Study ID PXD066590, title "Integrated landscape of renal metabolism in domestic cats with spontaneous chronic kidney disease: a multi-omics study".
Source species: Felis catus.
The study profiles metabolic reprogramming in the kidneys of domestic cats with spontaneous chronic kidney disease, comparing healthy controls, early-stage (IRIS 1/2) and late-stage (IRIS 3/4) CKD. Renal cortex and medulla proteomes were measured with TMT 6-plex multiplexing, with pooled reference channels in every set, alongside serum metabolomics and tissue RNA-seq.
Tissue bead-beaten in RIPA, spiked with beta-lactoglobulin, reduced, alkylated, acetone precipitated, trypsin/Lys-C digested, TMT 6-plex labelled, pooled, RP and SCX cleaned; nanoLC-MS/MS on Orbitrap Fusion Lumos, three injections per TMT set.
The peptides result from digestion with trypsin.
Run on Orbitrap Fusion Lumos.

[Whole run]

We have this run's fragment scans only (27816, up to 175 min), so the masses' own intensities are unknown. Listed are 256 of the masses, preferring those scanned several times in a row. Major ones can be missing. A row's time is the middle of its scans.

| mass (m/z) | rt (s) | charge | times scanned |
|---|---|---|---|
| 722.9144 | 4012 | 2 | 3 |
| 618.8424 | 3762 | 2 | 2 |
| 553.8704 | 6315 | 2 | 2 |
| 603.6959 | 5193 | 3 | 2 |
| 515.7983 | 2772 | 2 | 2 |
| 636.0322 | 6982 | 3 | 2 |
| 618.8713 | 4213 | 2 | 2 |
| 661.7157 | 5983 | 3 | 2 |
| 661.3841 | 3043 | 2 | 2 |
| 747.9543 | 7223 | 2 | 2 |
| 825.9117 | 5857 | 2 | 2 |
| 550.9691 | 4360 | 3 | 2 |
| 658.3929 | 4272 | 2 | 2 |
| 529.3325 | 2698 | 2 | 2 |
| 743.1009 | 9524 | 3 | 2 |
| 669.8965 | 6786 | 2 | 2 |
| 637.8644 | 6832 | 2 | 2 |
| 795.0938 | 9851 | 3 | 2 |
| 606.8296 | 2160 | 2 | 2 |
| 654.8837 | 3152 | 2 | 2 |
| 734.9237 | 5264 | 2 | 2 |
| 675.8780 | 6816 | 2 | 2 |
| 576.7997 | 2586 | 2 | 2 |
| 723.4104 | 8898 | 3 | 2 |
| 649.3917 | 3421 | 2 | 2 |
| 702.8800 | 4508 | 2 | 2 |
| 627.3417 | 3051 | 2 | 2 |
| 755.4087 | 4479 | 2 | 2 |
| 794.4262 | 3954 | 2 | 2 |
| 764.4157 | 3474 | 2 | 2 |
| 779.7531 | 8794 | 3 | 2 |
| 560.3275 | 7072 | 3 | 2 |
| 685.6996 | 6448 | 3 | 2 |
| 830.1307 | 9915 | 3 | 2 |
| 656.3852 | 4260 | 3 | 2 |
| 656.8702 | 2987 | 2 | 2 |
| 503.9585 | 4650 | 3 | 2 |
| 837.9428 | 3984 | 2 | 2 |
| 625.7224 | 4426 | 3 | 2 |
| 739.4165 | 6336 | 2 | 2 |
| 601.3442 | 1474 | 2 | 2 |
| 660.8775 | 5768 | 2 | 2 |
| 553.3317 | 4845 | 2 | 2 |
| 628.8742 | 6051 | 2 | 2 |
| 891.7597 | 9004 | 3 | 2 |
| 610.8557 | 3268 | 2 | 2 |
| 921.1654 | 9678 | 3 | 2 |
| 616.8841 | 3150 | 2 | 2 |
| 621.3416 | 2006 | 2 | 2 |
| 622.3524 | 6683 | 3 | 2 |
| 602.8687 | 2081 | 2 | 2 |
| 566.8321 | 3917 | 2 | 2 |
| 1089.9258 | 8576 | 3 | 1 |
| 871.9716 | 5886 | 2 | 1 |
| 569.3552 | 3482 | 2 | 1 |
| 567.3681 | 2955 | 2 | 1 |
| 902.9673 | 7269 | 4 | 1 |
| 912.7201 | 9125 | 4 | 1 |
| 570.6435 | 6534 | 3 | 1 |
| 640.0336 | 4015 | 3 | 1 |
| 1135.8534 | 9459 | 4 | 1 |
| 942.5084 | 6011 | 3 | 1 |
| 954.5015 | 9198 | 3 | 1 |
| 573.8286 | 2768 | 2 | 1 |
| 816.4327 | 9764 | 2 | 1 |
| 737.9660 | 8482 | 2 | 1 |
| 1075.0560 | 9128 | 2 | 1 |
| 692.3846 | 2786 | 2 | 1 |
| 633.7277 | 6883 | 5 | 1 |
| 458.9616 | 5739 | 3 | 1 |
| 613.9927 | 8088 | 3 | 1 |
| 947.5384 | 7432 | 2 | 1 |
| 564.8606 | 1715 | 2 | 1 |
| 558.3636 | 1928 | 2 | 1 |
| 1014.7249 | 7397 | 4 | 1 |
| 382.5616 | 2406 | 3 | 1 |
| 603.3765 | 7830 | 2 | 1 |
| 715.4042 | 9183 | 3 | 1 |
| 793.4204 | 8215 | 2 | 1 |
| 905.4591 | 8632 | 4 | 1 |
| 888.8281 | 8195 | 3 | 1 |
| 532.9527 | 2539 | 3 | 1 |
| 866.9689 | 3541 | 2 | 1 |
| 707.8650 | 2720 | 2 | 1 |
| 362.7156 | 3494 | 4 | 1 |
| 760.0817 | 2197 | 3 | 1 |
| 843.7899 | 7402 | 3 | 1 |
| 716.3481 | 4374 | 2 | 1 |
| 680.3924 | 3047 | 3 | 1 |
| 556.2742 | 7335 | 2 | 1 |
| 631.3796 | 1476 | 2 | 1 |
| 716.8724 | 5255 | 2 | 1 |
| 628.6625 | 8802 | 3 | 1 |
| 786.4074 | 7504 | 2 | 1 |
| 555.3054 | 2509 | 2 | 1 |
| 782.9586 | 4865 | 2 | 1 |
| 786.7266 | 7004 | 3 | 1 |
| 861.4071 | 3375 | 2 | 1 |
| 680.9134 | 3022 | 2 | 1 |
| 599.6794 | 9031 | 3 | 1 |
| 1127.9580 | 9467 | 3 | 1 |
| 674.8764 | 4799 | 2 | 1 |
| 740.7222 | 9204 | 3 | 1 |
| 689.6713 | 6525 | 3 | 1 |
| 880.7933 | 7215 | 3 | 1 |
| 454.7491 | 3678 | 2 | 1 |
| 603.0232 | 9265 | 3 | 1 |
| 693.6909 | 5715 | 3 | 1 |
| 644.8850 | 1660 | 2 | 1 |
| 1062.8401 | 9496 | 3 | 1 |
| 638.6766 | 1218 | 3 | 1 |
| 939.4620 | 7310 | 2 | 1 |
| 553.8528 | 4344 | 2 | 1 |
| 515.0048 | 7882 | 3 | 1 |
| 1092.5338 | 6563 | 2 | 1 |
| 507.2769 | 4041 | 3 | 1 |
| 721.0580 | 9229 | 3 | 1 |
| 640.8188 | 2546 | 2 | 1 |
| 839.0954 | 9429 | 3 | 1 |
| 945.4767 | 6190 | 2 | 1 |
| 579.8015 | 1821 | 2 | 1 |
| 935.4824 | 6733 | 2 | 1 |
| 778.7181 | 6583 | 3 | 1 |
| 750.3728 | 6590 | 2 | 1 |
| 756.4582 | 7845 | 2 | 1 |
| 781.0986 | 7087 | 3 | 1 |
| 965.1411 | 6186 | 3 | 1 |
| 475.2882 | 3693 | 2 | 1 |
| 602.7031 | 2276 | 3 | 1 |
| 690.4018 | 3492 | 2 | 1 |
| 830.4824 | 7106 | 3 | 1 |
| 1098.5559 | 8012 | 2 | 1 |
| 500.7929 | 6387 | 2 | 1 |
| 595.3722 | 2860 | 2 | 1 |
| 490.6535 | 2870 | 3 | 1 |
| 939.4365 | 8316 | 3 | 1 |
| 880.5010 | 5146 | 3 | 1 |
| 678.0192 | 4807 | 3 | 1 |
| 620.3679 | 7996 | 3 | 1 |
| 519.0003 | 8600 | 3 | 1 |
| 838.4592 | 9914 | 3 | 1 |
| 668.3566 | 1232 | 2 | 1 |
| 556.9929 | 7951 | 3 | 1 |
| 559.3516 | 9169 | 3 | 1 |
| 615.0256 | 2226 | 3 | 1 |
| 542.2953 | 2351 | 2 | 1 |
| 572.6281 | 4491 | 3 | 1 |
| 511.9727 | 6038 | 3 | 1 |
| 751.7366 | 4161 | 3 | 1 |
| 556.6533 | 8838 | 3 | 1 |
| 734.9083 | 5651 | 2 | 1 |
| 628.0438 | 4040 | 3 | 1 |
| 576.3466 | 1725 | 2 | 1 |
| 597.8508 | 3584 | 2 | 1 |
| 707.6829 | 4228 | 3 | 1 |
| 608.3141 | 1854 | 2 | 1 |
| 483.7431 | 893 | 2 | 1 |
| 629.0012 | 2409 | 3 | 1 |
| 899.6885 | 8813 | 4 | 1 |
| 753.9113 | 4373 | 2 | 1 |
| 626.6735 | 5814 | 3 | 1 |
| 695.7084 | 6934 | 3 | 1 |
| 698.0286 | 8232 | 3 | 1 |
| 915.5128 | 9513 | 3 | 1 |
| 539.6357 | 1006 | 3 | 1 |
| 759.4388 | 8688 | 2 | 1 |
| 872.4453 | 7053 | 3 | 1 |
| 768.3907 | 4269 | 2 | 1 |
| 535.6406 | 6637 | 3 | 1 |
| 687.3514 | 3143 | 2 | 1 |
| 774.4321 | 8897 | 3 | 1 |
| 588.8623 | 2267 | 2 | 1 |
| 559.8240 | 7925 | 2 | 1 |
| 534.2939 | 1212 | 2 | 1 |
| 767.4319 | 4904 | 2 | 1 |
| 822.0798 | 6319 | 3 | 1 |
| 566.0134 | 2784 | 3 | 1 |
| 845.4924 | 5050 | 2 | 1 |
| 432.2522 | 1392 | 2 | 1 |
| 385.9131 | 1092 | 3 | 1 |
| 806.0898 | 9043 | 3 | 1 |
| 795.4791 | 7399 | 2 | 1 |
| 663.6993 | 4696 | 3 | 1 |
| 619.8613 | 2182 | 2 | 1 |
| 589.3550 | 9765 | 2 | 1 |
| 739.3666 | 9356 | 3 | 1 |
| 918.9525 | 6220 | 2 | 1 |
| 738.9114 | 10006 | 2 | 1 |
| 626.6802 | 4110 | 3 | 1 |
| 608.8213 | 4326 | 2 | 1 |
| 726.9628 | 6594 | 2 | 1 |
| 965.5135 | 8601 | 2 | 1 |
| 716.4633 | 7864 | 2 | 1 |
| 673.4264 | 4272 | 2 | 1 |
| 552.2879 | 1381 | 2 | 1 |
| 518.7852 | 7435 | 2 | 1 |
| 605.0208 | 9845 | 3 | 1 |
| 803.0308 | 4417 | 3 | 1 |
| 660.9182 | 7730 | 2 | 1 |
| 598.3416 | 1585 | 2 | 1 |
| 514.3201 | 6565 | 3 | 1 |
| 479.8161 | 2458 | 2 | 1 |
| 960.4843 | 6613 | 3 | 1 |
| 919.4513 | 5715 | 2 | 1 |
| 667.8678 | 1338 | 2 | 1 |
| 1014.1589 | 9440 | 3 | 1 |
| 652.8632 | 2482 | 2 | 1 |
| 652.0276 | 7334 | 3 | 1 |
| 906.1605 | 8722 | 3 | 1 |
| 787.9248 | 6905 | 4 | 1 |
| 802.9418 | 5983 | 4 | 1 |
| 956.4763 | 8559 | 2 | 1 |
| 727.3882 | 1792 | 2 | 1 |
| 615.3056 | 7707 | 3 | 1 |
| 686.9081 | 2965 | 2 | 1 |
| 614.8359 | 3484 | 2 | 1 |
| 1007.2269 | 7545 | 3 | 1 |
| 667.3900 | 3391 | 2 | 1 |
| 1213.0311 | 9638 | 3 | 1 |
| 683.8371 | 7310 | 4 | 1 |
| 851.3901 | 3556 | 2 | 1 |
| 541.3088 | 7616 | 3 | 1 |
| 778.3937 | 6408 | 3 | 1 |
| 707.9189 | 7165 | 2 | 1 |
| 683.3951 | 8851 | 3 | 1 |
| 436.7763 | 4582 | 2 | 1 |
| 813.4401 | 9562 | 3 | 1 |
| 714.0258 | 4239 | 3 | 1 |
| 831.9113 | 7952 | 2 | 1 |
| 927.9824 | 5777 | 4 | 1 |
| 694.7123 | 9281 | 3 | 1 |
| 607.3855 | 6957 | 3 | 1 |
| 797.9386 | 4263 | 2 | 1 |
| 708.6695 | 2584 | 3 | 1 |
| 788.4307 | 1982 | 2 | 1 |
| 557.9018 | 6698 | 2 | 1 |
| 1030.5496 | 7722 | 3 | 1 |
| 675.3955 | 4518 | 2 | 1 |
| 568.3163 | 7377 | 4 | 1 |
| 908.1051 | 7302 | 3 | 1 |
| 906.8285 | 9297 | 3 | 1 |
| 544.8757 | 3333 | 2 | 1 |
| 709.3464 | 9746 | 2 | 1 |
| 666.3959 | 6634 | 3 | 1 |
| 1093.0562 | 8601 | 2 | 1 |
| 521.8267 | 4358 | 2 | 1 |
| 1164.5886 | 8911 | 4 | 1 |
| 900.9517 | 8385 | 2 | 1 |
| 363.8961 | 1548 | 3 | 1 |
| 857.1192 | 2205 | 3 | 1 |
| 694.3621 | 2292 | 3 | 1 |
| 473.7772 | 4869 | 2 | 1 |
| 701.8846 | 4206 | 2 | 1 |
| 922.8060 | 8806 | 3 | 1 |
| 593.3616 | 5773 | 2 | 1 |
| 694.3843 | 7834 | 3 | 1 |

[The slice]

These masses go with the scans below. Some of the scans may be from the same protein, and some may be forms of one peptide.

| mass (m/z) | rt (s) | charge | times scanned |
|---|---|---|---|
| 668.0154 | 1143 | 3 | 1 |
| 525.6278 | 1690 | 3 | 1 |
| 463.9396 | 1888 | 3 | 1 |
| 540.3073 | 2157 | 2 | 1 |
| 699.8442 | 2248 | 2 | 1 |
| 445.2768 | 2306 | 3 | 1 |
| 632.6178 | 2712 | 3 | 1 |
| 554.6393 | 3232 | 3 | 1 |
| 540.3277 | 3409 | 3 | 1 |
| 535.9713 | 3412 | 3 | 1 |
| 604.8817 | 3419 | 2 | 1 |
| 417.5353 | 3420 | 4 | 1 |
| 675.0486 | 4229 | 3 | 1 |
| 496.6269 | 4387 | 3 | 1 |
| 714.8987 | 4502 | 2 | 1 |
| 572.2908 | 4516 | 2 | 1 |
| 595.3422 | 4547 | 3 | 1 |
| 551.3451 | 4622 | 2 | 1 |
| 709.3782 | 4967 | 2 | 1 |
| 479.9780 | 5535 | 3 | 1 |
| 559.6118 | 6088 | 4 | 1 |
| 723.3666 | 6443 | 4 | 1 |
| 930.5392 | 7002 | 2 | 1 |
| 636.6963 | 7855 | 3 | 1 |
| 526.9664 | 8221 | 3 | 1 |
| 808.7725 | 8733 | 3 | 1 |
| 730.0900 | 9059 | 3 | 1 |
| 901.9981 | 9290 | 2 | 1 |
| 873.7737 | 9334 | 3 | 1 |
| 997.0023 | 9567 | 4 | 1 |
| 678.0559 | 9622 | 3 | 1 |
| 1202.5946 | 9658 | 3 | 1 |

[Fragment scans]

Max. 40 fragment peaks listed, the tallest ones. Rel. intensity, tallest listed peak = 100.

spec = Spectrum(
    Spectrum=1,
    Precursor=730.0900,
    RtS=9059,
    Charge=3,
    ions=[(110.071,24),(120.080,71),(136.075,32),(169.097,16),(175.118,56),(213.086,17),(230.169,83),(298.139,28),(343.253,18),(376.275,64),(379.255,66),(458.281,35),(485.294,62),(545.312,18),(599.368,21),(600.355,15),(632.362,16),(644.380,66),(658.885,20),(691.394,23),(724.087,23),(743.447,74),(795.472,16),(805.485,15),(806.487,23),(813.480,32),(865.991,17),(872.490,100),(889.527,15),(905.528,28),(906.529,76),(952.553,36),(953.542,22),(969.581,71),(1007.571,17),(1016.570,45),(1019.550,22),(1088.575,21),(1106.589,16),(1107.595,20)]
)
Peptide: (tmt)-LDSVVEFSIPDSLLIRR
How sure: high
Could also be: n/a
Source protein: Adenylate kinase 2, mitochondrial (AK2, A0ABI8AP21)
Fragment ions: Imm-F at 120.080; y1 at 175.118; int(PD) at 213.086; whole tag at 230.169; b1 at 343.253; y6^2+ at 379.255; b2 at 458.281; y8^2+ at 485.294; b3 at 545.312; b4 at 644.380; y11^2+ at 658.885; precursor-H2O^3+ at 724.087; b5 at 743.447; y15^2+ at 865.991; b6 at 872.490; y8-NH3 at 952.553; y8 at 969.581; b16^2+ at 1007.571; b7 at 1019.550; b8-H2O at 1088.575; b8 at 1106.589; b8 iso1 at 1107.595

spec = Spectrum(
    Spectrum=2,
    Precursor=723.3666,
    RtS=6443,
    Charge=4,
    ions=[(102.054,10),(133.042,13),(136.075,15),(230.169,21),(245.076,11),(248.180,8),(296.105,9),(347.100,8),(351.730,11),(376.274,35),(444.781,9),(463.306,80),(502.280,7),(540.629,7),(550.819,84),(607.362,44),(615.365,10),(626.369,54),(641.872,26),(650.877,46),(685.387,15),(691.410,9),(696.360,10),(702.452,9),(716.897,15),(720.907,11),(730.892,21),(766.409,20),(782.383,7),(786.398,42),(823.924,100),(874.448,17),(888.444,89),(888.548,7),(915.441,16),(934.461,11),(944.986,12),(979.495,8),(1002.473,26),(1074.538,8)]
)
Peptide: (tmt)-K(tmt)DVSPDLSC(cam)ADELSEC(cam)YSK(tmt)
How sure: high
Could also be: n/a
Source protein: Chloride channel CLIC-like protein 1 (CLCC1, A0ABI7ZH99)
Fragment ions: Imm-E at 102.054; Imm-C(cam) at 133.042; Imm-Y at 136.075; whole tag at 230.169; int(DE) at 245.076; int(C(cam)AD) at 347.100; b2^2+ at 351.730; y1 at 376.274; b4^2+ at 444.781; y2 at 463.306; b6^2+ at 550.819; b7^2+ at 607.362; y3 at 626.369; b8-H2O^2+ at 641.872; b8^2+ at 650.877; b2 at 702.452; b9^2+ at 730.892; b10^2+ at 766.409; y4 at 786.398; b11^2+ at 823.924; b12^2+ at 888.444; b4 at 888.548; y5 at 915.441; b13^2+ at 944.986; b14-H2O^2+ at 979.495; y6 at 1002.473

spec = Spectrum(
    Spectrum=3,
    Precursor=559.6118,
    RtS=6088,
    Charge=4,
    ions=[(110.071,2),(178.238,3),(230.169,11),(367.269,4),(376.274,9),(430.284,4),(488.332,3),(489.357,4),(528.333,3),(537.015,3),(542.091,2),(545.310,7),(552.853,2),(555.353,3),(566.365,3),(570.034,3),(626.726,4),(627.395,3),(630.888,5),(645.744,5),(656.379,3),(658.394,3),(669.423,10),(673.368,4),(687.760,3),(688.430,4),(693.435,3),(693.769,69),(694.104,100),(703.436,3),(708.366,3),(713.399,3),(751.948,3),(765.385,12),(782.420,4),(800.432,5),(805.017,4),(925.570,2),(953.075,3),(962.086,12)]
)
Peptide: (tmt)-ANLVFK(tmt)EIEK(tmt)K(tmt)
How sure: high
Could also be: n/a
Source protein: Sterol carrier protein 2 (SCP2, A0ABI7ZBT2)
Fragment ions: whole tag at 230.169; y2^2+ at 367.269; y1 at 376.274; y4^2+ at 488.332; b3 at 528.333; y7^3+ at 537.015; y5^2+ at 552.853; precursor-NH3^4+ at 555.353; b6^2+ at 566.365; y8^3+ at 570.034; b4 at 627.395; b7^2+ at 630.888; y10^3+ at 645.744; b9^2+ at 751.948; y7^2+ at 805.017

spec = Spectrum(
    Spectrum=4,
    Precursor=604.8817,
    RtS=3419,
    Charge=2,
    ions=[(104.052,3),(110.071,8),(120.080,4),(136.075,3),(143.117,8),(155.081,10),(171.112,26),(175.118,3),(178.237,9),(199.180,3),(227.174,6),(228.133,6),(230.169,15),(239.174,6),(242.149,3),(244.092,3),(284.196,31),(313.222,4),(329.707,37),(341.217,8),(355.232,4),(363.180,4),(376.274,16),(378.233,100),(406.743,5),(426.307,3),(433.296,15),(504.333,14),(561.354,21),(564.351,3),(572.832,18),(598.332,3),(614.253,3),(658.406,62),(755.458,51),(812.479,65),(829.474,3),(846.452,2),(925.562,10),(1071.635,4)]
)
Peptide: AVLLGPPGAGK(tmt)
How sure: high
Could also be: n/a
Source protein: Adenylate kinase 2, mitochondrial (AK2, A0ABI8AP21)
Fragment ions: a2 at 143.117; int(GP) at 155.081; b2 at 171.112; int(LL-CO) at 199.180; int(LL) at 227.174; whole tag at 230.169; b3 at 284.196; y5^2+ at 329.707; y1 at 376.274; y6^2+ at 378.233; y7^2+ at 406.743; y2 at 433.296; y3 at 504.333; y4 at 561.354; y5 at 658.406; y6 at 755.458; y7 at 812.479; y8 at 925.562

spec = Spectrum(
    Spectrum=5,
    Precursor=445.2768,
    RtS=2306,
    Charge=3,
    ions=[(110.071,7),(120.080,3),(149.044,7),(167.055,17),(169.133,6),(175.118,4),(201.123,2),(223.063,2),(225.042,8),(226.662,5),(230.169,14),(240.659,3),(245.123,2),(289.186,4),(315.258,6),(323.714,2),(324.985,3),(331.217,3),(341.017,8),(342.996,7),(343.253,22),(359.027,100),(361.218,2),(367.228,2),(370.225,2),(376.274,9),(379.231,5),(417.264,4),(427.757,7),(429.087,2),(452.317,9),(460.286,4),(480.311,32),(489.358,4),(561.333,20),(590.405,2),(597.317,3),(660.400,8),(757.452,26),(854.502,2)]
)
Peptide: (tmt)-LHPPVTVVSR
How sure: high
Could also be: n/a
Source protein: Cytochrome P450 family 4 subfamily F member 3 (CYP4F3, A0ABI8AG90)
Fragment ions: Imm-H at 110.071; y1 at 175.118; int(VT) at 201.123; whole tag at 230.169; b2^2+ at 240.659; y2-NH3 at 245.123; b3^2+ at 289.186; a1 at 315.258; b1 at 343.253; y3 at 361.218; y7-H2O^2+ at 370.225; y7^2+ at 379.231; y8^2+ at 427.757; a2 at 452.317; y4 at 460.286; b2 at 480.311; y5 at 561.333; y6 at 660.400; y7 at 757.452; y8 at 854.502

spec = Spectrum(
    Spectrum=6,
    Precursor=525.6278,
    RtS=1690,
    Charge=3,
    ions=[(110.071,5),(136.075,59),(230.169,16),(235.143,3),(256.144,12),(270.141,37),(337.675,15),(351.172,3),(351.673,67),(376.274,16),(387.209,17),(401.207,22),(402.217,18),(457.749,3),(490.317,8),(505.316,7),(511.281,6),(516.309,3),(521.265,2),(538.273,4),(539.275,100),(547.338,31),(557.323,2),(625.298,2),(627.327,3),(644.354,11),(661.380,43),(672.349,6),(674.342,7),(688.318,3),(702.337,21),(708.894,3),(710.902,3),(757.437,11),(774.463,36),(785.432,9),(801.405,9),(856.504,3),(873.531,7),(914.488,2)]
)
Peptide: (tmt)-GDHYVLNGNK(tmt)
How sure: high
Could also be: n/a
Source protein: Isovaleryl-CoA dehydrogenase, mitochondrial (IVD, A0ABI7Y7Z3)
Fragment ions: Imm-H at 110.071; Imm-Y at 136.075; whole tag at 230.169; b3^2+ at 270.141; b4^2+ at 351.673; y1 at 376.274; b5^2+ at 401.207; b2 at 402.217; b6^2+ at 457.749; y2 at 490.317; a3 at 511.281; b3-H2O at 521.265; b3 at 539.275; y3 at 547.338; y4-NH3 at 644.354; y4 at 661.380; a4 at 674.342; b4 at 702.337; y5-NH3 at 757.437; y5 at 774.463; b5 at 801.405; y6-NH3 at 856.504; y6 at 873.531; b6 at 914.488

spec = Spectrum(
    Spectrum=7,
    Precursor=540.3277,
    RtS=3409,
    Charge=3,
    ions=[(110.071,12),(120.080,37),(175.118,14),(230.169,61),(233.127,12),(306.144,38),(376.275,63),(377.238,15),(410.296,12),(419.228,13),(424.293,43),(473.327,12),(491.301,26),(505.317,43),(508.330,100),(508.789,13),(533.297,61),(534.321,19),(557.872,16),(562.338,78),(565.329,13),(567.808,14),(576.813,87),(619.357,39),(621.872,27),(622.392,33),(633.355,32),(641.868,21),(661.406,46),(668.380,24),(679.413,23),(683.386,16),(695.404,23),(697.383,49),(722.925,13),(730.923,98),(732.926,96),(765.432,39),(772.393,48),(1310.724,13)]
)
Peptide: (tmt)-FLK(tmt)PGLENSR
How sure: high
Could also be: n/a
Source protein: Sterol carrier protein 2 (SCP2, A0ABI7ZBT2)
Fragment ions: Imm-F at 120.080; y1 at 175.118; whole tag at 230.169; b1 at 377.238; b3^2+ at 424.293; precursor-H2O^3+ at 534.321; b6^2+ at 557.872; y8^2+ at 565.329; y9^2+ at 621.872; b7^2+ at 622.392; b8^2+ at 679.413; b9^2+ at 722.925; y7 at 772.393

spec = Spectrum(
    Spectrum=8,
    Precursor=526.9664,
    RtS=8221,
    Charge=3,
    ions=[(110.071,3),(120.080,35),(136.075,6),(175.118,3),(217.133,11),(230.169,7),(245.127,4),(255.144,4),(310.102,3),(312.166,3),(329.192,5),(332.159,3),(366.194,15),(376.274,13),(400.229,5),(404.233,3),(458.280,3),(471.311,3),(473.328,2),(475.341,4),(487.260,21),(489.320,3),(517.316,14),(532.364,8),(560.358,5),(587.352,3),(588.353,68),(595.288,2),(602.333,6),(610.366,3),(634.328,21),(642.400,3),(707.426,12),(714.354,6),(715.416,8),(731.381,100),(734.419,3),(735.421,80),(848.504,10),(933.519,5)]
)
Peptide: (tmt)-SSLAFIPFSAGPR
How sure: high
Could also be: n/a
Source protein: Cytochrome P450 family 4 subfamily F member 3 (CYP4F3, A0ABI8AG90)
Fragment ions: Imm-F at 120.080; y1 at 175.118; int(PF-CO) at 217.133; whole tag at 230.169; int(PF) at 245.127; y2-NH3 at 255.144; y3-NH3 at 312.166; y3 at 329.192; int(PFS) at 332.159; y7^2+ at 366.194; y4 at 400.229; b2 at 404.233; y5 at 487.260; a3 at 489.320; b3 at 517.316; a4 at 560.358; b4 at 588.353; y6 at 634.328; a5 at 707.426; y7-NH3 at 714.354; y7 at 731.381; b5 at 735.421; b6 at 848.504

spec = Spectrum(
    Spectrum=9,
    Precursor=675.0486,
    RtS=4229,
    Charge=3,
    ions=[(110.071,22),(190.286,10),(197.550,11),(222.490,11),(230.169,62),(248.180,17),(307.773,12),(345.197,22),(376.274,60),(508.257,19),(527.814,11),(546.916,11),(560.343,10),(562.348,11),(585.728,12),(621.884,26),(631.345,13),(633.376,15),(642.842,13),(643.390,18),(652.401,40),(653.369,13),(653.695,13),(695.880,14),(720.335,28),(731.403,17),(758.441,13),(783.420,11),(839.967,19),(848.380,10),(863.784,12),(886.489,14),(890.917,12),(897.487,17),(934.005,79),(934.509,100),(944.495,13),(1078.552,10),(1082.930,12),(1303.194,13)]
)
Peptide: (tmt)-DYPDLAK(tmt)EAGEK(tmt)
How sure: high
Could also be: n/a
Source protein: Sterol carrier protein 2 (SCP2, A0ABI7ZBT2)
Fragment ions: whole tag at 230.169; b1 at 345.197; y1 at 376.274; b2 at 508.257; y6^2+ at 560.343; y3 at 562.348; y4 at 633.376; y8-H2O^2+ at 643.390; y8^2+ at 652.401; b8^2+ at 695.880; b4 at 720.335; b9^2+ at 731.403; y10^2+ at 758.441; y11^2+ at 839.967

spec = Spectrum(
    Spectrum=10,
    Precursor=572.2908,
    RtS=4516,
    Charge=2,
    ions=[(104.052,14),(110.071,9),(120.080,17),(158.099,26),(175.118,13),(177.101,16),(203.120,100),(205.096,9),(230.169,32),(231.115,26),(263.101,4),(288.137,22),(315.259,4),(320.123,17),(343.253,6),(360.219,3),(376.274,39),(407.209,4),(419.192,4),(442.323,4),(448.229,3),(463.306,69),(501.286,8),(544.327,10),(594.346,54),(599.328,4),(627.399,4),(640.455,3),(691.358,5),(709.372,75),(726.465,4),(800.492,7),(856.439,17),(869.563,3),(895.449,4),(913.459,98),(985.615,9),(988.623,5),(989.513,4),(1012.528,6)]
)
Peptide: MVGFDMSK(tmt)
How sure: high
Could also be: n/a
Source protein: Sterol carrier protein 2 (SCP2, A0ABI7ZBT2)
Fragment ions: Imm-M at 104.052; Imm-F at 120.080; int(GF-CO) at 177.101; a2 at 203.120; int(GF) at 205.096; whole tag at 230.169; b2 at 231.115; int(FD) at 263.101; b3 at 288.137; int(GFD) at 320.123; y1 at 376.274; int(VGFD) at 419.192; y6-H2O^2+ at 448.229; y2 at 463.306; y3 at 594.346; y4-H2O at 691.358; y4 at 709.372; y5 at 856.439; y6-H2O at 895.449; y6 at 913.459; y7 at 1012.528

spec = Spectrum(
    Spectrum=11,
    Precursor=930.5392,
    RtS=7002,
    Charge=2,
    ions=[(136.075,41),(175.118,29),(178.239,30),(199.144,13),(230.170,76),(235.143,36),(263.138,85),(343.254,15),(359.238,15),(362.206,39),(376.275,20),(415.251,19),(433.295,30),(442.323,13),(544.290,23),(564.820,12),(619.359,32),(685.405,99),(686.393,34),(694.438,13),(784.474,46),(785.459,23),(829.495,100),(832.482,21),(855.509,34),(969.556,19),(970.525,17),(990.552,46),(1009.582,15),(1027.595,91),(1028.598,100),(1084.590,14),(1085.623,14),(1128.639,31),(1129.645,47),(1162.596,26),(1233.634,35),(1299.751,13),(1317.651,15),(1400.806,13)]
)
Peptide: YVVVTGITPTPLGEGK(tmt)
How sure: high
Could also be: n/a
Source protein: C-1-tetrahydrofolate synthase, cytoplasmic (MTHFD1, A0ABI8A560)
Fragment ions: Imm-Y at 136.075; whole tag at 230.170; a2 at 235.143; b2 at 263.138; b3 at 362.206; y1 at 376.275; y2 at 433.295; y9^2+ at 564.820; y4 at 619.359; y6 at 829.495; y8-H2O at 1009.582; y8 at 1027.595; y8 iso1 at 1028.598

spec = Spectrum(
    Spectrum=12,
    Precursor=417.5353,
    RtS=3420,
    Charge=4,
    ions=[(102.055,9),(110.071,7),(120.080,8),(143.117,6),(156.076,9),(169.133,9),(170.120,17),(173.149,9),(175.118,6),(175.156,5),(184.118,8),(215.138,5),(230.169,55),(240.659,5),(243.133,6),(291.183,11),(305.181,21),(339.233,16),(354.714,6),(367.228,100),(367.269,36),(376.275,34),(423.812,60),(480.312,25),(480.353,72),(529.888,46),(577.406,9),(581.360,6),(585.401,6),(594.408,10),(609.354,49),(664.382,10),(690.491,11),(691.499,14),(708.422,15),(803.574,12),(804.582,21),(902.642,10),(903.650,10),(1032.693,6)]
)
Peptide: (tmt)-HLEVLIK(tmt)K(tmt)
How sure: high
Could also be: n/a
Source protein: Sterol carrier protein 2 (SCP2, A0ABI7ZBT2)
Fragment ions: Imm-E at 102.055; Imm-H at 110.071; b1^2+ at 184.118; int(LE-CO) at 215.138; whole tag at 230.169; b2^2+ at 240.659; int(LE) at 243.133; b3^2+ at 305.181; a1 at 339.233; b4^2+ at 354.714; b1 at 367.228; y2^2+ at 367.269; y1 at 376.275; y3^2+ at 423.812; b2 at 480.312; y4^2+ at 480.353; y5^2+ at 529.888; a3 at 581.360; y6-H2O^2+ at 585.401; y6^2+ at 594.408; b3 at 609.354; b4 at 708.422

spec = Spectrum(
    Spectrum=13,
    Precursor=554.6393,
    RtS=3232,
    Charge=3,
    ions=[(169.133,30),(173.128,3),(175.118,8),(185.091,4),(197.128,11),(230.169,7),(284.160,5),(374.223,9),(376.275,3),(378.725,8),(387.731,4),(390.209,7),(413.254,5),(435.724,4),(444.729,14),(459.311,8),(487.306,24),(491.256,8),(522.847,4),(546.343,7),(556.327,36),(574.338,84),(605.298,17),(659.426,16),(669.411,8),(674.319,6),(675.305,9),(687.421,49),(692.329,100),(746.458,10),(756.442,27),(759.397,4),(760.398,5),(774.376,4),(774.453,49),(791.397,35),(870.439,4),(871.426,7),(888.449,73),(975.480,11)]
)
Peptide: (tmt)-GSLSLSPVSNTSQR
How sure: high
Could also be: n/a
Source protein: Sterol carrier protein 2 (SCP2, A0ABI7ZBT2)
Fragment ions: int(PV-CO) at 169.133; y1 at 175.118; int(SP) at 185.091; int(PV) at 197.128; whole tag at 230.169; int(SPV) at 284.160; b2 at 374.223; y3 at 390.209; y8-H2O^2+ at 435.724; y8^2+ at 444.729; a3 at 459.311; b3 at 487.306; y4 at 491.256; a4 at 546.343; b4-H2O at 556.327; b4 at 574.338; y5 at 605.298; a5 at 659.426; b5-H2O at 669.411; y6-H2O at 674.319; y6-NH3 at 675.305; b5 at 687.421; y6 at 692.329; a6 at 746.458; b6-H2O at 756.442; y7-NH3 at 774.376; b6 at 774.453; y7 at 791.397; y8-H2O at 870.439; y8-NH3 at 871.426; y8 at 888.449; y9 at 975.480

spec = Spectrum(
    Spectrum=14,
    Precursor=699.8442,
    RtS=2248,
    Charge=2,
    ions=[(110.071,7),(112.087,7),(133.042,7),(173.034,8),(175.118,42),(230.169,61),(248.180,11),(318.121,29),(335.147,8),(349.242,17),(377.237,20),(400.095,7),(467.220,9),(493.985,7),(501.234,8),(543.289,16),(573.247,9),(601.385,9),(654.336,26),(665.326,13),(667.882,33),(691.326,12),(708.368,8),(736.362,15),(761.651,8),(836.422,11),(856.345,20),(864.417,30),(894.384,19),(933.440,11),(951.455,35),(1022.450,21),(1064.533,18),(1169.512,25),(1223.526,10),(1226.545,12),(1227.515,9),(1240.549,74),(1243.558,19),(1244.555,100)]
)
Peptide: (tmt)-FQC(cam)AQSIC(cam)R
How sure: high
Could also be: n/a
Source protein: C-type lectin domain-containing protein (PRG3, A0ABI7Y8M1)
Fragment ions: Imm-R-NH3 at 112.087; Imm-C(cam) at 133.042; y1 at 175.118; whole tag at 230.169; y2-NH3 at 318.121; y2 at 335.147; a1 at 349.242; b1 at 377.237; b3 at 665.326; precursor-NH3^2+ at 691.326; a4 at 708.368; b4 at 736.362; a5 at 836.422; b5 at 864.417; y7 at 894.384; b6-H2O at 933.440; b6 at 951.455; y8 at 1022.450; b7 at 1064.533

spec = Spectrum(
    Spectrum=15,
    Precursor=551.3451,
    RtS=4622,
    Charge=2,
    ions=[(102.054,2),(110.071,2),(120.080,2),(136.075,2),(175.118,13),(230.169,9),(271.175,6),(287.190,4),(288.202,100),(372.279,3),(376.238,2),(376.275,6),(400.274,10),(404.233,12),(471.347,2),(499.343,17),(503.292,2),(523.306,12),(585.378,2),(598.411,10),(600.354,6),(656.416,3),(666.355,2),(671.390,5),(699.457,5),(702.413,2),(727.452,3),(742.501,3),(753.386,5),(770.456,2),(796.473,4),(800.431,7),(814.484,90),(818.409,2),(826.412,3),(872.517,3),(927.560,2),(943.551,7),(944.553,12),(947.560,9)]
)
Peptide: (tmt)-GLVVTDLR
How sure: high
Could also be: n/a
Source protein: Chitinase domain-containing protein 1 (A0ABI7W529)
Fragment ions: y1 at 175.118; whole tag at 230.169; y2-NH3 at 271.175; b1 at 287.190; y2 at 288.202; a2 at 372.279; b2 at 400.274; a3 at 471.347; b3 at 499.343; b4 at 598.411; b5 at 699.457; y6 at 702.413; b6-H2O at 796.473; b6 at 814.484; b7 at 927.560

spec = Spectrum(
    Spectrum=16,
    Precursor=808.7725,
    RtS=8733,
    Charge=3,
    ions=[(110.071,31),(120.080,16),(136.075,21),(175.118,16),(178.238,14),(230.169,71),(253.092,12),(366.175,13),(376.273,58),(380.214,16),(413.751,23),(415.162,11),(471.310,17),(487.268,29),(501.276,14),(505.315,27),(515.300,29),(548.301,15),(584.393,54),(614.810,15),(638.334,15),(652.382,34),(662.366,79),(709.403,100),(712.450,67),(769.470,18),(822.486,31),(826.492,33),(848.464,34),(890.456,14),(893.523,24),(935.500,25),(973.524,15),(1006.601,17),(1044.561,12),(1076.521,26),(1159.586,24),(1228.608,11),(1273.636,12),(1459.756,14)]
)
Peptide: (tmt)-QLIQGGM(ox)ADC(cam)VLALGFEK(tmt)
How sure: high
Could also be: n/a
Source protein: Sterol carrier protein 2 (SCP2, A0ABI7ZBT2)
Fragment ions: Imm-F at 120.080; whole tag at 230.169; y1 at 376.273; b2 at 471.310; y2 at 505.315; b3 at 584.393; y3 at 652.382; y4 at 709.403; b4 at 712.450; b5 at 769.470; y5 at 822.486; b6 at 826.492; y6 at 893.523; b7 at 973.524; y7 at 1006.601; b8 at 1044.561; b9 at 1159.586

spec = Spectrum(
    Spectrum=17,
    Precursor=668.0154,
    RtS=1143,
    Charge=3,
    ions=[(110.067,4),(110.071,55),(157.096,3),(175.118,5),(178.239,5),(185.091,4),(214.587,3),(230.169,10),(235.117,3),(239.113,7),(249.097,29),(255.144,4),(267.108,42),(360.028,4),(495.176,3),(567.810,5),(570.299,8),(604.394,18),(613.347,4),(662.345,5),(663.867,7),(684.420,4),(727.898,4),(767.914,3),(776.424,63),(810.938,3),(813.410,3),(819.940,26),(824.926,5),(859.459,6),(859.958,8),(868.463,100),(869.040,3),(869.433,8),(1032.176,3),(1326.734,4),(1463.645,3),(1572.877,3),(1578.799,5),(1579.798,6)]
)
Peptide: (ac)-SHPSPQTK(tmt)PSNPSNPR
How sure: high
Could also be: n/a
Source protein: Peptidyl-prolyl cis-trans isomerase D (PPID, G3XEW7)
Fragment ions: Imm-H at 110.071; int(PS-CO) at 157.096; y1 at 175.118; int(PS) at 185.091; whole tag at 230.169; int(HP) at 235.117; a2 at 239.113; b2-H2O at 249.097; y2-NH3 at 255.144; b2 at 267.108; b8^2+ at 567.810; y5 at 570.299; y9^2+ at 613.347; precursor-NH3^3+ at 662.345; y10^2+ at 663.867; int(PQTK(tmt)) at 684.420; y11^2+ at 727.898; y12-NH3^2+ at 767.914; y12^2+ at 776.424; y13-H2O^2+ at 810.938; y13^2+ at 819.940; y14-H2O^2+ at 859.459; y14-NH3^2+ at 859.958; y14^2+ at 868.463; y10 at 1326.734

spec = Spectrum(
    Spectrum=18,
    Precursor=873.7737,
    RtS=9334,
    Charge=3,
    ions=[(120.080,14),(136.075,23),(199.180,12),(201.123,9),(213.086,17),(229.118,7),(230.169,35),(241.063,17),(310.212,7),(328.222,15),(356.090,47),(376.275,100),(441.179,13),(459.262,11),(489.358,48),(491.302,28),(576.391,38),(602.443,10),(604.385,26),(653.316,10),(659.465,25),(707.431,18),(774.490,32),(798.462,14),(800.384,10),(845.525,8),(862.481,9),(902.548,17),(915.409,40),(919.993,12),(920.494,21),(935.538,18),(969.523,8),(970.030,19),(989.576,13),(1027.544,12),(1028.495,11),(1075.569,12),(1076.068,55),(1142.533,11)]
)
Peptide: (tmt)-YMEFDLNNEGEIDLMSLK(tmt)
How sure: high
Could also be: n/a
Source protein: Allograft inflammatory factor 1 like (AIF1L, A0ABI8APK7)
Fragment ions: Imm-F at 120.080; Imm-Y at 136.075; int(SL) at 201.123; int(DL) at 229.118; whole tag at 230.169; y1 at 376.275; y2 at 489.358; y3 at 576.391; b3 at 653.316; y4 at 707.431; b4 at 800.384; b5 at 915.409; y6 at 935.538; b6 at 1028.495; b7 at 1142.533

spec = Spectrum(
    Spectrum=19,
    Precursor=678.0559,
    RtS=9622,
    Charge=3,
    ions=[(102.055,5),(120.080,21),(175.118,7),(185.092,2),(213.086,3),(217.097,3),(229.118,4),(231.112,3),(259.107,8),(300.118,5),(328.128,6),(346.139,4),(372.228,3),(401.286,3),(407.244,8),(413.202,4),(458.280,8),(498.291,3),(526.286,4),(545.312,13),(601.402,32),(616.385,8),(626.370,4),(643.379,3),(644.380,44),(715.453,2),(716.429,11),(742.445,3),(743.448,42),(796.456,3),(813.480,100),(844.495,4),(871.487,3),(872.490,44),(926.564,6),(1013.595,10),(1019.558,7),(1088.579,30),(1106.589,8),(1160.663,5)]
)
Compared with scan 1, the neutral mass is about 156.10 Da lighter. Shared peaks include scan 1's b2, b3, b4, b5, b6, b7, b8 and y1. Shifted by that mass, divided by the ion's charge: that scan's y8 to 813.480 (y7 here), y8^2+ to 407.244 (y7^2+ here).
Peptide: (tmt)-LDSVVEFSIPDSLLIR
How sure: high
Could also be: n/a
Source protein: Adenylate kinase 2, mitochondrial (AK2, A0ABI8AP21)
Fragment ions: Imm-E at 102.055; Imm-F at 120.080; y1 at 175.118; int(PD-CO) at 185.092; int(PD) at 213.086; int(VE) at 229.118; int(PDS) at 300.118; y3 at 401.286; y7^2+ at 407.244; int(SIPD) at 413.202; b2 at 458.280; y9-H2O^2+ at 498.291; int(PDSLL) at 526.286; b3 at 545.312; y5 at 601.402; a4 at 616.385; b4-H2O at 626.370; b4 at 644.380; a5 at 715.453; y6 at 716.429; b5 at 743.448; y7-NH3 at 796.456; y7 at 813.480; a6 at 844.495; b6 at 872.490; y8 at 926.564; y9 at 1013.595; b7 at 1019.558; b8-H2O at 1088.579; b8 at 1106.589; y10 at 1160.663

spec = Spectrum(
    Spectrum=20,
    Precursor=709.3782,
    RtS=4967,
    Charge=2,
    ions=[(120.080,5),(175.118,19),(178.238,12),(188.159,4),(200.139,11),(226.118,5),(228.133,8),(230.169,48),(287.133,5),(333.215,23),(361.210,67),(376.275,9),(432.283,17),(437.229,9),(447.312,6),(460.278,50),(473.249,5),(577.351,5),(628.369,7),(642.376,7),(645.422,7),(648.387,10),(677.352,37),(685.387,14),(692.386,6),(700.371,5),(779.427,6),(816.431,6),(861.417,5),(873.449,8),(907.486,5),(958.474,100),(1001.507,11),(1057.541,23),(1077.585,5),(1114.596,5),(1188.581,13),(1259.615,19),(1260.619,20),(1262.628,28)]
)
Peptide: (tmt)-MVPAGMGAGLER
How sure: high
Could also be: n/a
Source protein: RRM domain-containing protein (HNRNPM, A0ABI7ZIK1)
Fragment ions: y1 at 175.118; int(PAG) at 226.118; whole tag at 230.169; y2-NH3 at 287.133; a1 at 333.215; b1 at 361.210; a2 at 432.283; b2 at 460.278; b4 at 628.369; b5 at 685.387; precursor-H2O^2+ at 700.371; b6 at 816.431; y9 at 861.417; b7 at 873.449; y10 at 958.474; b9 at 1001.507; y11 at 1057.541; b10 at 1114.596

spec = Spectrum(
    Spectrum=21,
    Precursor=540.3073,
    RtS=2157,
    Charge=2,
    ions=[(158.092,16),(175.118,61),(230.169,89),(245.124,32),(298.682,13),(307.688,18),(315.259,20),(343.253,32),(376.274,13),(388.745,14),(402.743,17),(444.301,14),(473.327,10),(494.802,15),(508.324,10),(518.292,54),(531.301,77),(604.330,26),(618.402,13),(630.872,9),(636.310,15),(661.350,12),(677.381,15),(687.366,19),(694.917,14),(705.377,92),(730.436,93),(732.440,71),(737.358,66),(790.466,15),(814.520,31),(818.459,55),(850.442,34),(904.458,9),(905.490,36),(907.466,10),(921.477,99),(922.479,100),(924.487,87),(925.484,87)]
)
Peptide: (tmt)-LTC(cam)TLSR
How sure: high
Could also be: n/a
Source protein: Ig lambda variable (A0A291NHA2)
Fragment ions: y1-NH3 at 158.092; y1 at 175.118; whole tag at 230.169; y2-NH3 at 245.124; a1 at 315.259; b1 at 343.253; b2 at 444.301; precursor-H2O^2+ at 531.301; b3 at 604.330; y5 at 636.310; a4 at 677.381; b4-H2O at 687.366; b4 at 705.377; y6 at 737.358; a5 at 790.466; b5 at 818.459; b6 at 905.490

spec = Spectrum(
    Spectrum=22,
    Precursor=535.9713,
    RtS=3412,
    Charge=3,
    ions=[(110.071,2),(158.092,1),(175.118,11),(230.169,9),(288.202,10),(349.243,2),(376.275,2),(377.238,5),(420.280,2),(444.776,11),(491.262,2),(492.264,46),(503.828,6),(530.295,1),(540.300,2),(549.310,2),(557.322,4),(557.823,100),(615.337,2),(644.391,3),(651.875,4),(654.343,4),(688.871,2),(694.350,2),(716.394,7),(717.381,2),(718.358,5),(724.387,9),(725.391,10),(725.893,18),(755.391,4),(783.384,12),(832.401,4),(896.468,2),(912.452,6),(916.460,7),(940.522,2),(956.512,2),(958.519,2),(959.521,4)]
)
Peptide: (tmt)-FDPENIK(tmt)ER
How sure: high
Could also be: n/a
Source protein: Cytochrome P450 family 4 subfamily F member 3 (CYP4F3, A0ABI8AG90)
Fragment ions: y1-NH3 at 158.092; y1 at 175.118; whole tag at 230.169; a1 at 349.243; b1 at 377.238; y5^2+ at 444.776; b2 at 492.264; precursor-NH3^3+ at 530.295; y7-NH3^2+ at 549.310; y7^2+ at 557.823; y8^2+ at 615.337; y3-NH3 at 644.391; b7^2+ at 651.875; b8^2+ at 716.394; b4 at 718.358; b5 at 832.401; int(PENIK(tmt)E) at 940.522

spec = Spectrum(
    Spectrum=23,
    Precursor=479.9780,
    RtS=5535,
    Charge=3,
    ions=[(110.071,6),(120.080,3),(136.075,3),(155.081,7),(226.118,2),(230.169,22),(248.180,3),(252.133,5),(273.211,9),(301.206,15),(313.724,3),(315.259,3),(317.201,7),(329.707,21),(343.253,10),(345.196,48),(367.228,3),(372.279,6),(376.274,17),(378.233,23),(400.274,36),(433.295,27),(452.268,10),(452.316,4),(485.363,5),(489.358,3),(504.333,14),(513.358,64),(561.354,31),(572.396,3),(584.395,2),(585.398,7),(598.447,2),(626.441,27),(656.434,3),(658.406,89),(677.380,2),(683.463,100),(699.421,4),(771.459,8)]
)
Against scan 4, this peptide measures about 229.16 Da heavier. Shared peaks include scan 4's y1, y2, y3, y4, y5, y5^2+ and y6^2+. Shifted by that mass: scan 4's b2 to 400.274, b3 to 513.358.
Peptide: (tmt)-AVLLGPPGAGK(tmt)
How sure: high
Could also be: n/a
Source protein: Adenylate kinase 2, mitochondrial (AK2, A0ABI8AP21)
Fragment ions: int(GP) at 155.081; int(PGA) at 226.118; whole tag at 230.169; int(GPP) at 252.133; a1 at 273.211; b1 at 301.206; y5^2+ at 329.707; a2 at 372.279; y1 at 376.274; y6^2+ at 378.233; b2 at 400.274; y2 at 433.295; a3 at 485.363; y3 at 504.333; b3 at 513.358; y4 at 561.354; a4 at 598.447; b4 at 626.441; y5 at 658.406; b5 at 683.463

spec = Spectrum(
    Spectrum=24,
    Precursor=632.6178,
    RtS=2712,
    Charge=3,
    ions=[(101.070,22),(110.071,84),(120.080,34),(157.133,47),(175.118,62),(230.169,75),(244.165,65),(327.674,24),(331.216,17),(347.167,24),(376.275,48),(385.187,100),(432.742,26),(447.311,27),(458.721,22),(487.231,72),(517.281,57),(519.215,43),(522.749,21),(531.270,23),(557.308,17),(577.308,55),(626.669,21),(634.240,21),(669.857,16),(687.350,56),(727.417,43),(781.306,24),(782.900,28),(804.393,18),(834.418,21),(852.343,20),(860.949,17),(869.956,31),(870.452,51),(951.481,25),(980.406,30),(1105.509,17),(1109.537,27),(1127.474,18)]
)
Peptide: (tmt)-TGEHDFGAAFDGDGDR
How sure: high
Could also be: n/a
Source protein: Phosphoglucomutase-1 (PGM1, A0ABI7YCI6)
Fragment ions: Imm-H at 110.071; Imm-F at 120.080; y1 at 175.118; whole tag at 230.169; b4^2+ at 327.674; b1 at 331.216; y3 at 347.167; b5^2+ at 385.187; b6^2+ at 458.721; b7^2+ at 487.231; b3 at 517.281; y5 at 519.215; b8^2+ at 522.749; y6 at 634.240; y7 at 781.306; y8 at 852.343; y10 at 980.406; y11 at 1127.474

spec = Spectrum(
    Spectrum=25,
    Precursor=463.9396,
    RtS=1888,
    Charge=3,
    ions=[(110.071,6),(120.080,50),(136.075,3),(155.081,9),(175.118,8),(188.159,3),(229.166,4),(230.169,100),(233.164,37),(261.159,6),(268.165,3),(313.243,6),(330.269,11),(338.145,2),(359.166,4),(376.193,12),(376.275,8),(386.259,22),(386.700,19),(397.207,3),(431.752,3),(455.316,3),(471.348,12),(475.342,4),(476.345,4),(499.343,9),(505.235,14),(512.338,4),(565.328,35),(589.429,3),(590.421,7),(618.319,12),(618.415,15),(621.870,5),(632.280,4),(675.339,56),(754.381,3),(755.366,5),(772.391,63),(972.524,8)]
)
Compared with scan 7, this peptide measures about 229.16 Da lighter. Shared peaks include that scan's y1, y7, y8^2+ and y9^2+.
Peptide: FLK(tmt)PGLENSR
How sure: high
Could also be: n/a
Source protein: Sterol carrier protein 2 (SCP2, A0ABI7ZBT2)
Fragment ions: Imm-F at 120.080; int(PG) at 155.081; y1 at 175.118; whole tag at 230.169; a2 at 233.164; b2 at 261.159; int(PGL) at 268.165; y3-NH3 at 359.166; y3 at 376.193; y7^2+ at 386.700; int(PGLE) at 397.207; int(K(tmt)P) at 455.316; int(LK(tmt)) at 471.348; y4 at 505.235; int(K(tmt)PG) at 512.338; y8^2+ at 565.328; a3 at 590.421; y5 at 618.319; b3 at 618.415; y9^2+ at 621.870; y6 at 675.339; y7-H2O at 754.381; y7-NH3 at 755.366; y7 at 772.391

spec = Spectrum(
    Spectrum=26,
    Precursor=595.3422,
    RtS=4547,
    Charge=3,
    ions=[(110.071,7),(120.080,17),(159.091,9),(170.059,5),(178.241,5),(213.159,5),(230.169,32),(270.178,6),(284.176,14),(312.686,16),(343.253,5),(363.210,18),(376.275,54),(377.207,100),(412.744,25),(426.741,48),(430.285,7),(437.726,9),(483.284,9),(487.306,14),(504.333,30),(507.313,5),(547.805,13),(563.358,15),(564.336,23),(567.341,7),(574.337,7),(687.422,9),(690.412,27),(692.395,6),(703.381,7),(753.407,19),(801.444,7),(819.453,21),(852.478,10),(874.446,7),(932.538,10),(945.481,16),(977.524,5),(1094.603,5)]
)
Peptide: (tmt)-ISHGEVLEWQK(tmt)
How sure: high
Could also be: n/a
Source protein: Arsenite-resistance protein 2 (SRRT, A0ABI7W8R1)
Fragment ions: Imm-H at 110.071; Imm-W at 159.091; int(VL) at 213.159; whole tag at 230.169; b3^2+ at 284.176; b4^2+ at 312.686; b1 at 343.253; y1 at 376.275; b5^2+ at 377.207; b6^2+ at 426.741; b2 at 430.285; b7^2+ at 483.284; y2-NH3 at 487.306; y2 at 504.333; b8^2+ at 547.805; b3 at 567.341; y3 at 690.412; b5 at 753.407; y4-H2O at 801.444; y4 at 819.453; b6 at 852.478; y5 at 932.538; b8 at 1094.603

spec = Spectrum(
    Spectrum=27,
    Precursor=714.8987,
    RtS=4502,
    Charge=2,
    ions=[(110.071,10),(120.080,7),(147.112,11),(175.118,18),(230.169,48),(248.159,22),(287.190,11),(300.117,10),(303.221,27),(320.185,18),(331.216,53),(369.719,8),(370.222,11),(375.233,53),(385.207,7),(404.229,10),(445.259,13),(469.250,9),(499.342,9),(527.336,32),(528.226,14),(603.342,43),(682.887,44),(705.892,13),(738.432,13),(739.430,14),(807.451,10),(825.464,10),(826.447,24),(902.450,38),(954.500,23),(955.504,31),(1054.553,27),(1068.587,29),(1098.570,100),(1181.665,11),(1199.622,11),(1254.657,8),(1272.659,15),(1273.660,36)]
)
Peptide: (tmt)-TPVPSDIDISR
How sure: high
Could also be: n/a
Source protein: C-1-tetrahydrofolate synthase, cytoplasmic (MTHFD1, A0ABI8A560)
Fragment ions: y1 at 175.118; whole tag at 230.169; int(PSD) at 300.117; a1 at 303.221; b1 at 331.216; y3 at 375.233; a3 at 499.342; b3 at 527.336; int(PSDID) at 528.226; y5 at 603.342; precursor-H2O^2+ at 705.892; b6 at 826.447; y8 at 902.450; b8 at 1054.553; y10 at 1098.570

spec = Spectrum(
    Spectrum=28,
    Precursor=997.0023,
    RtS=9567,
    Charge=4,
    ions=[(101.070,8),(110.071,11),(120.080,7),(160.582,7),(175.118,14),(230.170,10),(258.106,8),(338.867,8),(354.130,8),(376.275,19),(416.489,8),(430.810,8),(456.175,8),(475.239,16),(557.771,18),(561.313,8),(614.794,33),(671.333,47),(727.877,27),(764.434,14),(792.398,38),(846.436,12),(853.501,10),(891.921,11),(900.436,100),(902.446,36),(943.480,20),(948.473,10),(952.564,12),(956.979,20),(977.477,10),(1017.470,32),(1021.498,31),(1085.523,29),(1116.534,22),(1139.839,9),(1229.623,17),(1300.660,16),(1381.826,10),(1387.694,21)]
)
Peptide: (tmt)-EVAETSMHNLLETDIEQVSQLSALVDAQLDYHR picked at isotope +1
How sure: high
Could also be: n/a
Source protein: Endophilin-A2 (SH3GL1, A0ABI8AR65)
Fragment ions: Imm-Q at 101.070; Imm-H at 110.071; y1 at 175.118; whole tag at 230.170; int(EQ) at 258.106; y3 at 475.239; b8^2+ at 557.771; b9^2+ at 614.794; b10^2+ at 671.333; b11^2+ at 727.877; b12^2+ at 792.398; b6 at 846.436; b14-NH3^2+ at 891.921; b14^2+ at 900.436; y7 at 902.446; b15^2+ at 956.979; b7 at 977.477; y8 at 1017.470; b16^2+ at 1021.498; b17^2+ at 1085.523; y9 at 1116.534; y10 at 1229.623; y11 at 1300.660; y12 at 1387.694

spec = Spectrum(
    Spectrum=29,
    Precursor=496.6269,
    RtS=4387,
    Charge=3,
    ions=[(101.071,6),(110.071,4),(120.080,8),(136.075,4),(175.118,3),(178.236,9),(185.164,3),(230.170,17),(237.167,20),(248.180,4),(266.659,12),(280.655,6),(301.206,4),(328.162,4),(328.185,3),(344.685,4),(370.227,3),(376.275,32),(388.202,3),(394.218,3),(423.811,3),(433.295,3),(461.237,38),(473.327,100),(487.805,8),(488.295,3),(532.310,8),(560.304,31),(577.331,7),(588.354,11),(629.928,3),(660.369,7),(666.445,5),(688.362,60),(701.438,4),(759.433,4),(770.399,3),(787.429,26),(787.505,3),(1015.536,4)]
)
Peptide: (tmt)-AC(cam)VQVLDPK(tmt)
How sure: high
Could also be: n/a
Source protein: Chitinase domain-containing protein 1 (A0ABI7W529)
Fragment ions: Imm-Q at 101.071; whole tag at 230.170; y2^2+ at 237.167; b1 at 301.206; int(VLD) at 328.185; y1 at 376.275; b2 at 461.237; y2 at 473.327; a3 at 532.310; b3 at 560.304; y3 at 588.354; a4 at 660.369; b4 at 688.362; y4 at 701.438; a5 at 759.433; b5-NH3 at 770.399; b5 at 787.429; b7 at 1015.536

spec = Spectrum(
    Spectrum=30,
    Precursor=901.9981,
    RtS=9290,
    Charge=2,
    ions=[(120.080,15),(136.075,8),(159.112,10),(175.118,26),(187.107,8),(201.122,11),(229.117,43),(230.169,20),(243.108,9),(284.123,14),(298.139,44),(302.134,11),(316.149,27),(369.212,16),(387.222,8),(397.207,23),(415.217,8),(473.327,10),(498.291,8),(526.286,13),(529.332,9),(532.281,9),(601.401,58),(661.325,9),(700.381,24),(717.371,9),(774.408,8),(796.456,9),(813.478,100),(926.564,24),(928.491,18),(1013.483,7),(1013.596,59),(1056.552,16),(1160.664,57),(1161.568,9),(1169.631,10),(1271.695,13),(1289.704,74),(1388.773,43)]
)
Relative to scan 19, the neutral mass is about 229.16 Da lighter. The peaks in common include scan 19's y1, y5, y7, y8, y9 and y10. Shifted by that mass: scan 19's b2 to 229.117, b3 to 316.149, b4 to 415.217.
Peptide: LDSVVEFSIPDSLLIR
How sure: high
Could also be: n/a
Source protein: Adenylate kinase 2, mitochondrial (AK2, A0ABI8AP21)
Fragment ions: Imm-F at 120.080; int(SV-CO) at 159.112; y1 at 175.118; int(SV) at 187.107; a2 at 201.122; b2 at 229.117; int(DSV-H2O) at 284.123; b3-H2O at 298.139; int(DSV) at 302.134; b3 at 316.149; a4 at 387.222; b4-H2O at 397.207; b4 at 415.217; y9-H2O^2+ at 498.291; int(PDSLL) at 526.286; y5 at 601.401; y7-NH3 at 796.456; y7 at 813.478; y8 at 926.564; y9 at 1013.596; y10 at 1160.664; y11-H2O at 1271.695; y11 at 1289.704; y12 at 1388.773

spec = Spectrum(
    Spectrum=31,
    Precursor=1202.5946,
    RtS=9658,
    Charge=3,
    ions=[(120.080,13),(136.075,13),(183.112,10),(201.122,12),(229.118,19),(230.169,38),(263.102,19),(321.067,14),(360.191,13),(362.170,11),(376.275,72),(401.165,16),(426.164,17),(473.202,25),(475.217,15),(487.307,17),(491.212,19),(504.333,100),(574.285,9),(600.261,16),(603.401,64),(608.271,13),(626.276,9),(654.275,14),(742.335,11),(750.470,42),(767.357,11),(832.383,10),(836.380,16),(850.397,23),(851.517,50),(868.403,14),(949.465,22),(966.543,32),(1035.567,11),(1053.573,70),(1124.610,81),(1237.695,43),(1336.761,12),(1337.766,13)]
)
Peptide: EVFDYLTVLQC(cam)C(cam)PTSDGAAAAVLASDTFVQK(tmt)
How sure: high
Could also be: n/a
Source protein: Sterol carrier protein 2 (SCP2, A0ABI7ZBT2)
Fragment ions: Imm-F at 120.080; Imm-Y at 136.075; a2 at 201.122; b2 at 229.118; whole tag at 230.169; int(FD) at 263.102; int(C(cam)C(cam)) at 321.067; int(VFD) at 362.170; y1 at 376.275; int(PTSD) at 401.165; int(FDY) at 426.164; b4-H2O at 473.202; y2-NH3 at 487.307; b4 at 491.212; y2 at 504.333; y3 at 603.401; a5 at 626.276; b5 at 654.275; y4 at 750.470; b6 at 767.357; b7-H2O at 850.397; y5 at 851.517; b7 at 868.403; b8-H2O at 949.465; y6 at 966.543; y7-H2O at 1035.567; y7 at 1053.573; y8 at 1124.610; y9 at 1237.695; y10 at 1336.761; y10 iso1 at 1337.766

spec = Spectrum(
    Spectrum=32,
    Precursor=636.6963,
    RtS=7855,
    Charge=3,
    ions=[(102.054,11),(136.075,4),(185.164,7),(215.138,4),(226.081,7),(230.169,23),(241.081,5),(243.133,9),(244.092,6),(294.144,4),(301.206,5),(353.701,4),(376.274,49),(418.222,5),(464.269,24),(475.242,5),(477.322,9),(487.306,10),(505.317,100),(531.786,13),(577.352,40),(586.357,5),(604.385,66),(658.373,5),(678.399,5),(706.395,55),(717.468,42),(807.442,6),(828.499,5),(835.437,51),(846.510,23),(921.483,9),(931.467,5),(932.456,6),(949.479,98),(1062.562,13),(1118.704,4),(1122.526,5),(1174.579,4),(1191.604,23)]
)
Peptide: (tmt)-AYIEENLELVEK(tmt)
How sure: high
Could also be: n/a
Source protein: C-1-tetrahydrofolate synthase, cytoplasmic (MTHFD1, A0ABI8A560)
Fragment ions: Imm-E at 102.054; Imm-Y at 136.075; int(IE-CO) at 215.138; int(EN-H2O) at 226.081; whole tag at 230.169; int(IE) at 243.133; int(EN) at 244.092; b1 at 301.206; y1 at 376.274; b2 at 464.269; y2-H2O at 487.306; y2 at 505.317; b3 at 577.352; y3 at 604.385; a4 at 678.399; b4 at 706.395; y4 at 717.468; a5 at 807.442; y5-H2O at 828.499; b5 at 835.437; y5 at 846.510; a6 at 921.483; b6-H2O at 931.467; b6-NH3 at 932.456; b6 at 949.479; b7 at 1062.562; b8-NH3 at 1174.579; b8 at 1191.604

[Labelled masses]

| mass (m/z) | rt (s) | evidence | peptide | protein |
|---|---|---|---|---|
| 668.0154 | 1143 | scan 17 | (ac)-SHPSPQTK(tmt)PSNPSNPR | PPID |
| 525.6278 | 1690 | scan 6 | (tmt)-GDHYVLNGNK(tmt) | IVD |
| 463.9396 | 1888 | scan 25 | FLK(tmt)PGLENSR | SCP2 |
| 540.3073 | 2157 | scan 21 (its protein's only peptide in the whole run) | (tmt)-LTC(cam)TLSR | Ig lambda variable (A0A291NHA2) (rests on one peptide) |
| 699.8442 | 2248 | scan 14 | (tmt)-FQC(cam)AQSIC(cam)R | PRG3 |
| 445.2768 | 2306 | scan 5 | (tmt)-LHPPVTVVSR | CYP4F3 |
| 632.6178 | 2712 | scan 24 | (tmt)-TGEHDFGAAFDGDGDR | PGM1 |
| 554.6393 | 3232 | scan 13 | (tmt)-GSLSLSPVSNTSQR | SCP2 |
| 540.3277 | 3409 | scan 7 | (tmt)-FLK(tmt)PGLENSR | SCP2 |
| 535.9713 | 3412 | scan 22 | (tmt)-FDPENIK(tmt)ER | CYP4F3 |
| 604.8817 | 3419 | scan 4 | AVLLGPPGAGK(tmt) | AK2 |
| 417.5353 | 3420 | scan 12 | (tmt)-HLEVLIK(tmt)K(tmt) | SCP2 |
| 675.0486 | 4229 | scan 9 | (tmt)-DYPDLAK(tmt)EAGEK(tmt) | SCP2 |
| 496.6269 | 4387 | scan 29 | (tmt)-AC(cam)VQVLDPK(tmt) | Chitinase domain-containing protein 1 (A0ABI7W529) |
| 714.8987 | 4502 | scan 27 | (tmt)-TPVPSDIDISR | MTHFD1 |
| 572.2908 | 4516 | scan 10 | MVGFDMSK(tmt) | SCP2 |
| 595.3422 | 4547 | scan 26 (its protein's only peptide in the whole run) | (tmt)-ISHGEVLEWQK(tmt) | SRRT (rests on one peptide) |
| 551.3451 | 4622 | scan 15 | (tmt)-GLVVTDLR | Chitinase domain-containing protein 1 (A0ABI7W529) |
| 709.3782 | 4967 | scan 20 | (tmt)-MVPAGMGAGLER | HNRNPM |
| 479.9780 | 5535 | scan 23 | (tmt)-AVLLGPPGAGK(tmt) | AK2 |
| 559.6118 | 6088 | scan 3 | (tmt)-ANLVFK(tmt)EIEK(tmt)K(tmt) | SCP2 |
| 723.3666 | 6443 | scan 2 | (tmt)-K(tmt)DVSPDLSC(cam)ADELSEC(cam)YSK(tmt) | CLCC1 |
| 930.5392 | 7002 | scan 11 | YVVVTGITPTPLGEGK(tmt) | MTHFD1 |
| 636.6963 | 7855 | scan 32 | (tmt)-AYIEENLELVEK(tmt) | MTHFD1 |
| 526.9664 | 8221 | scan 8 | (tmt)-SSLAFIPFSAGPR | CYP4F3 |
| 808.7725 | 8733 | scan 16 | (tmt)-QLIQGGM(ox)ADC(cam)VLALGFEK(tmt) | SCP2 |
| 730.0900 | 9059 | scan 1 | (tmt)-LDSVVEFSIPDSLLIRR | AK2 |
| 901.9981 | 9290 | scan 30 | LDSVVEFSIPDSLLIR | AK2 |
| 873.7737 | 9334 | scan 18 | (tmt)-YMEFDLNNEGEIDLMSLK(tmt) | AIF1L |
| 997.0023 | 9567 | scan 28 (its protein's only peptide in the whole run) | (tmt)-EVAETSMHNLLETDIEQVSQLSALVDAQLDYHR picked at isotope +1 | SH3GL1 (rests on one peptide) |
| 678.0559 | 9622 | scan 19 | (tmt)-LDSVVEFSIPDSLLIR | AK2 |
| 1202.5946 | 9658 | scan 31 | EVFDYLTVLQC(cam)C(cam)PTSDGAAAAVLASDTFVQK(tmt) | SCP2 |

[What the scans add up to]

- Scans 1, 4, 19, 23 and 30: 3 peptides of Adenylate kinase 2, mitochondrial (AK2, A0ABI8AP21). These scans cover residues 20-30 and 124-140 of its 302 residues.
- Scans 3, 7, 9, 10, 12, 13, 16, 25 and 31: 8 peptides of Sterol carrier protein 2 (SCP2, A0ABI7ZBT2). These scans cover residues 38-59, 120-137, 141-154, 161-168, 232-262, 293-300 and 448-458 of its 562 residues.
- Scans 5, 8 and 22: 3 peptides of Cytochrome P450 family 4 subfamily F member 3 (CYP4F3, A0ABI8AG90). These scans cover residues 389-398 and 443-464 of its 522 residues.
- Scans 11, 27 and 32: 3 peptides of C-1-tetrahydrofolate synthase, cytoplasmic (MTHFD1, A0ABI8A560). These scans cover residues 314-324, 371-386 and 722-733 of its 935 residues.
- Scans 15 and 29: 2 peptides of Chitinase domain-containing protein 1 (A0ABI7W529). These scans cover residues 127-134 and 358-366 of its 508 residues.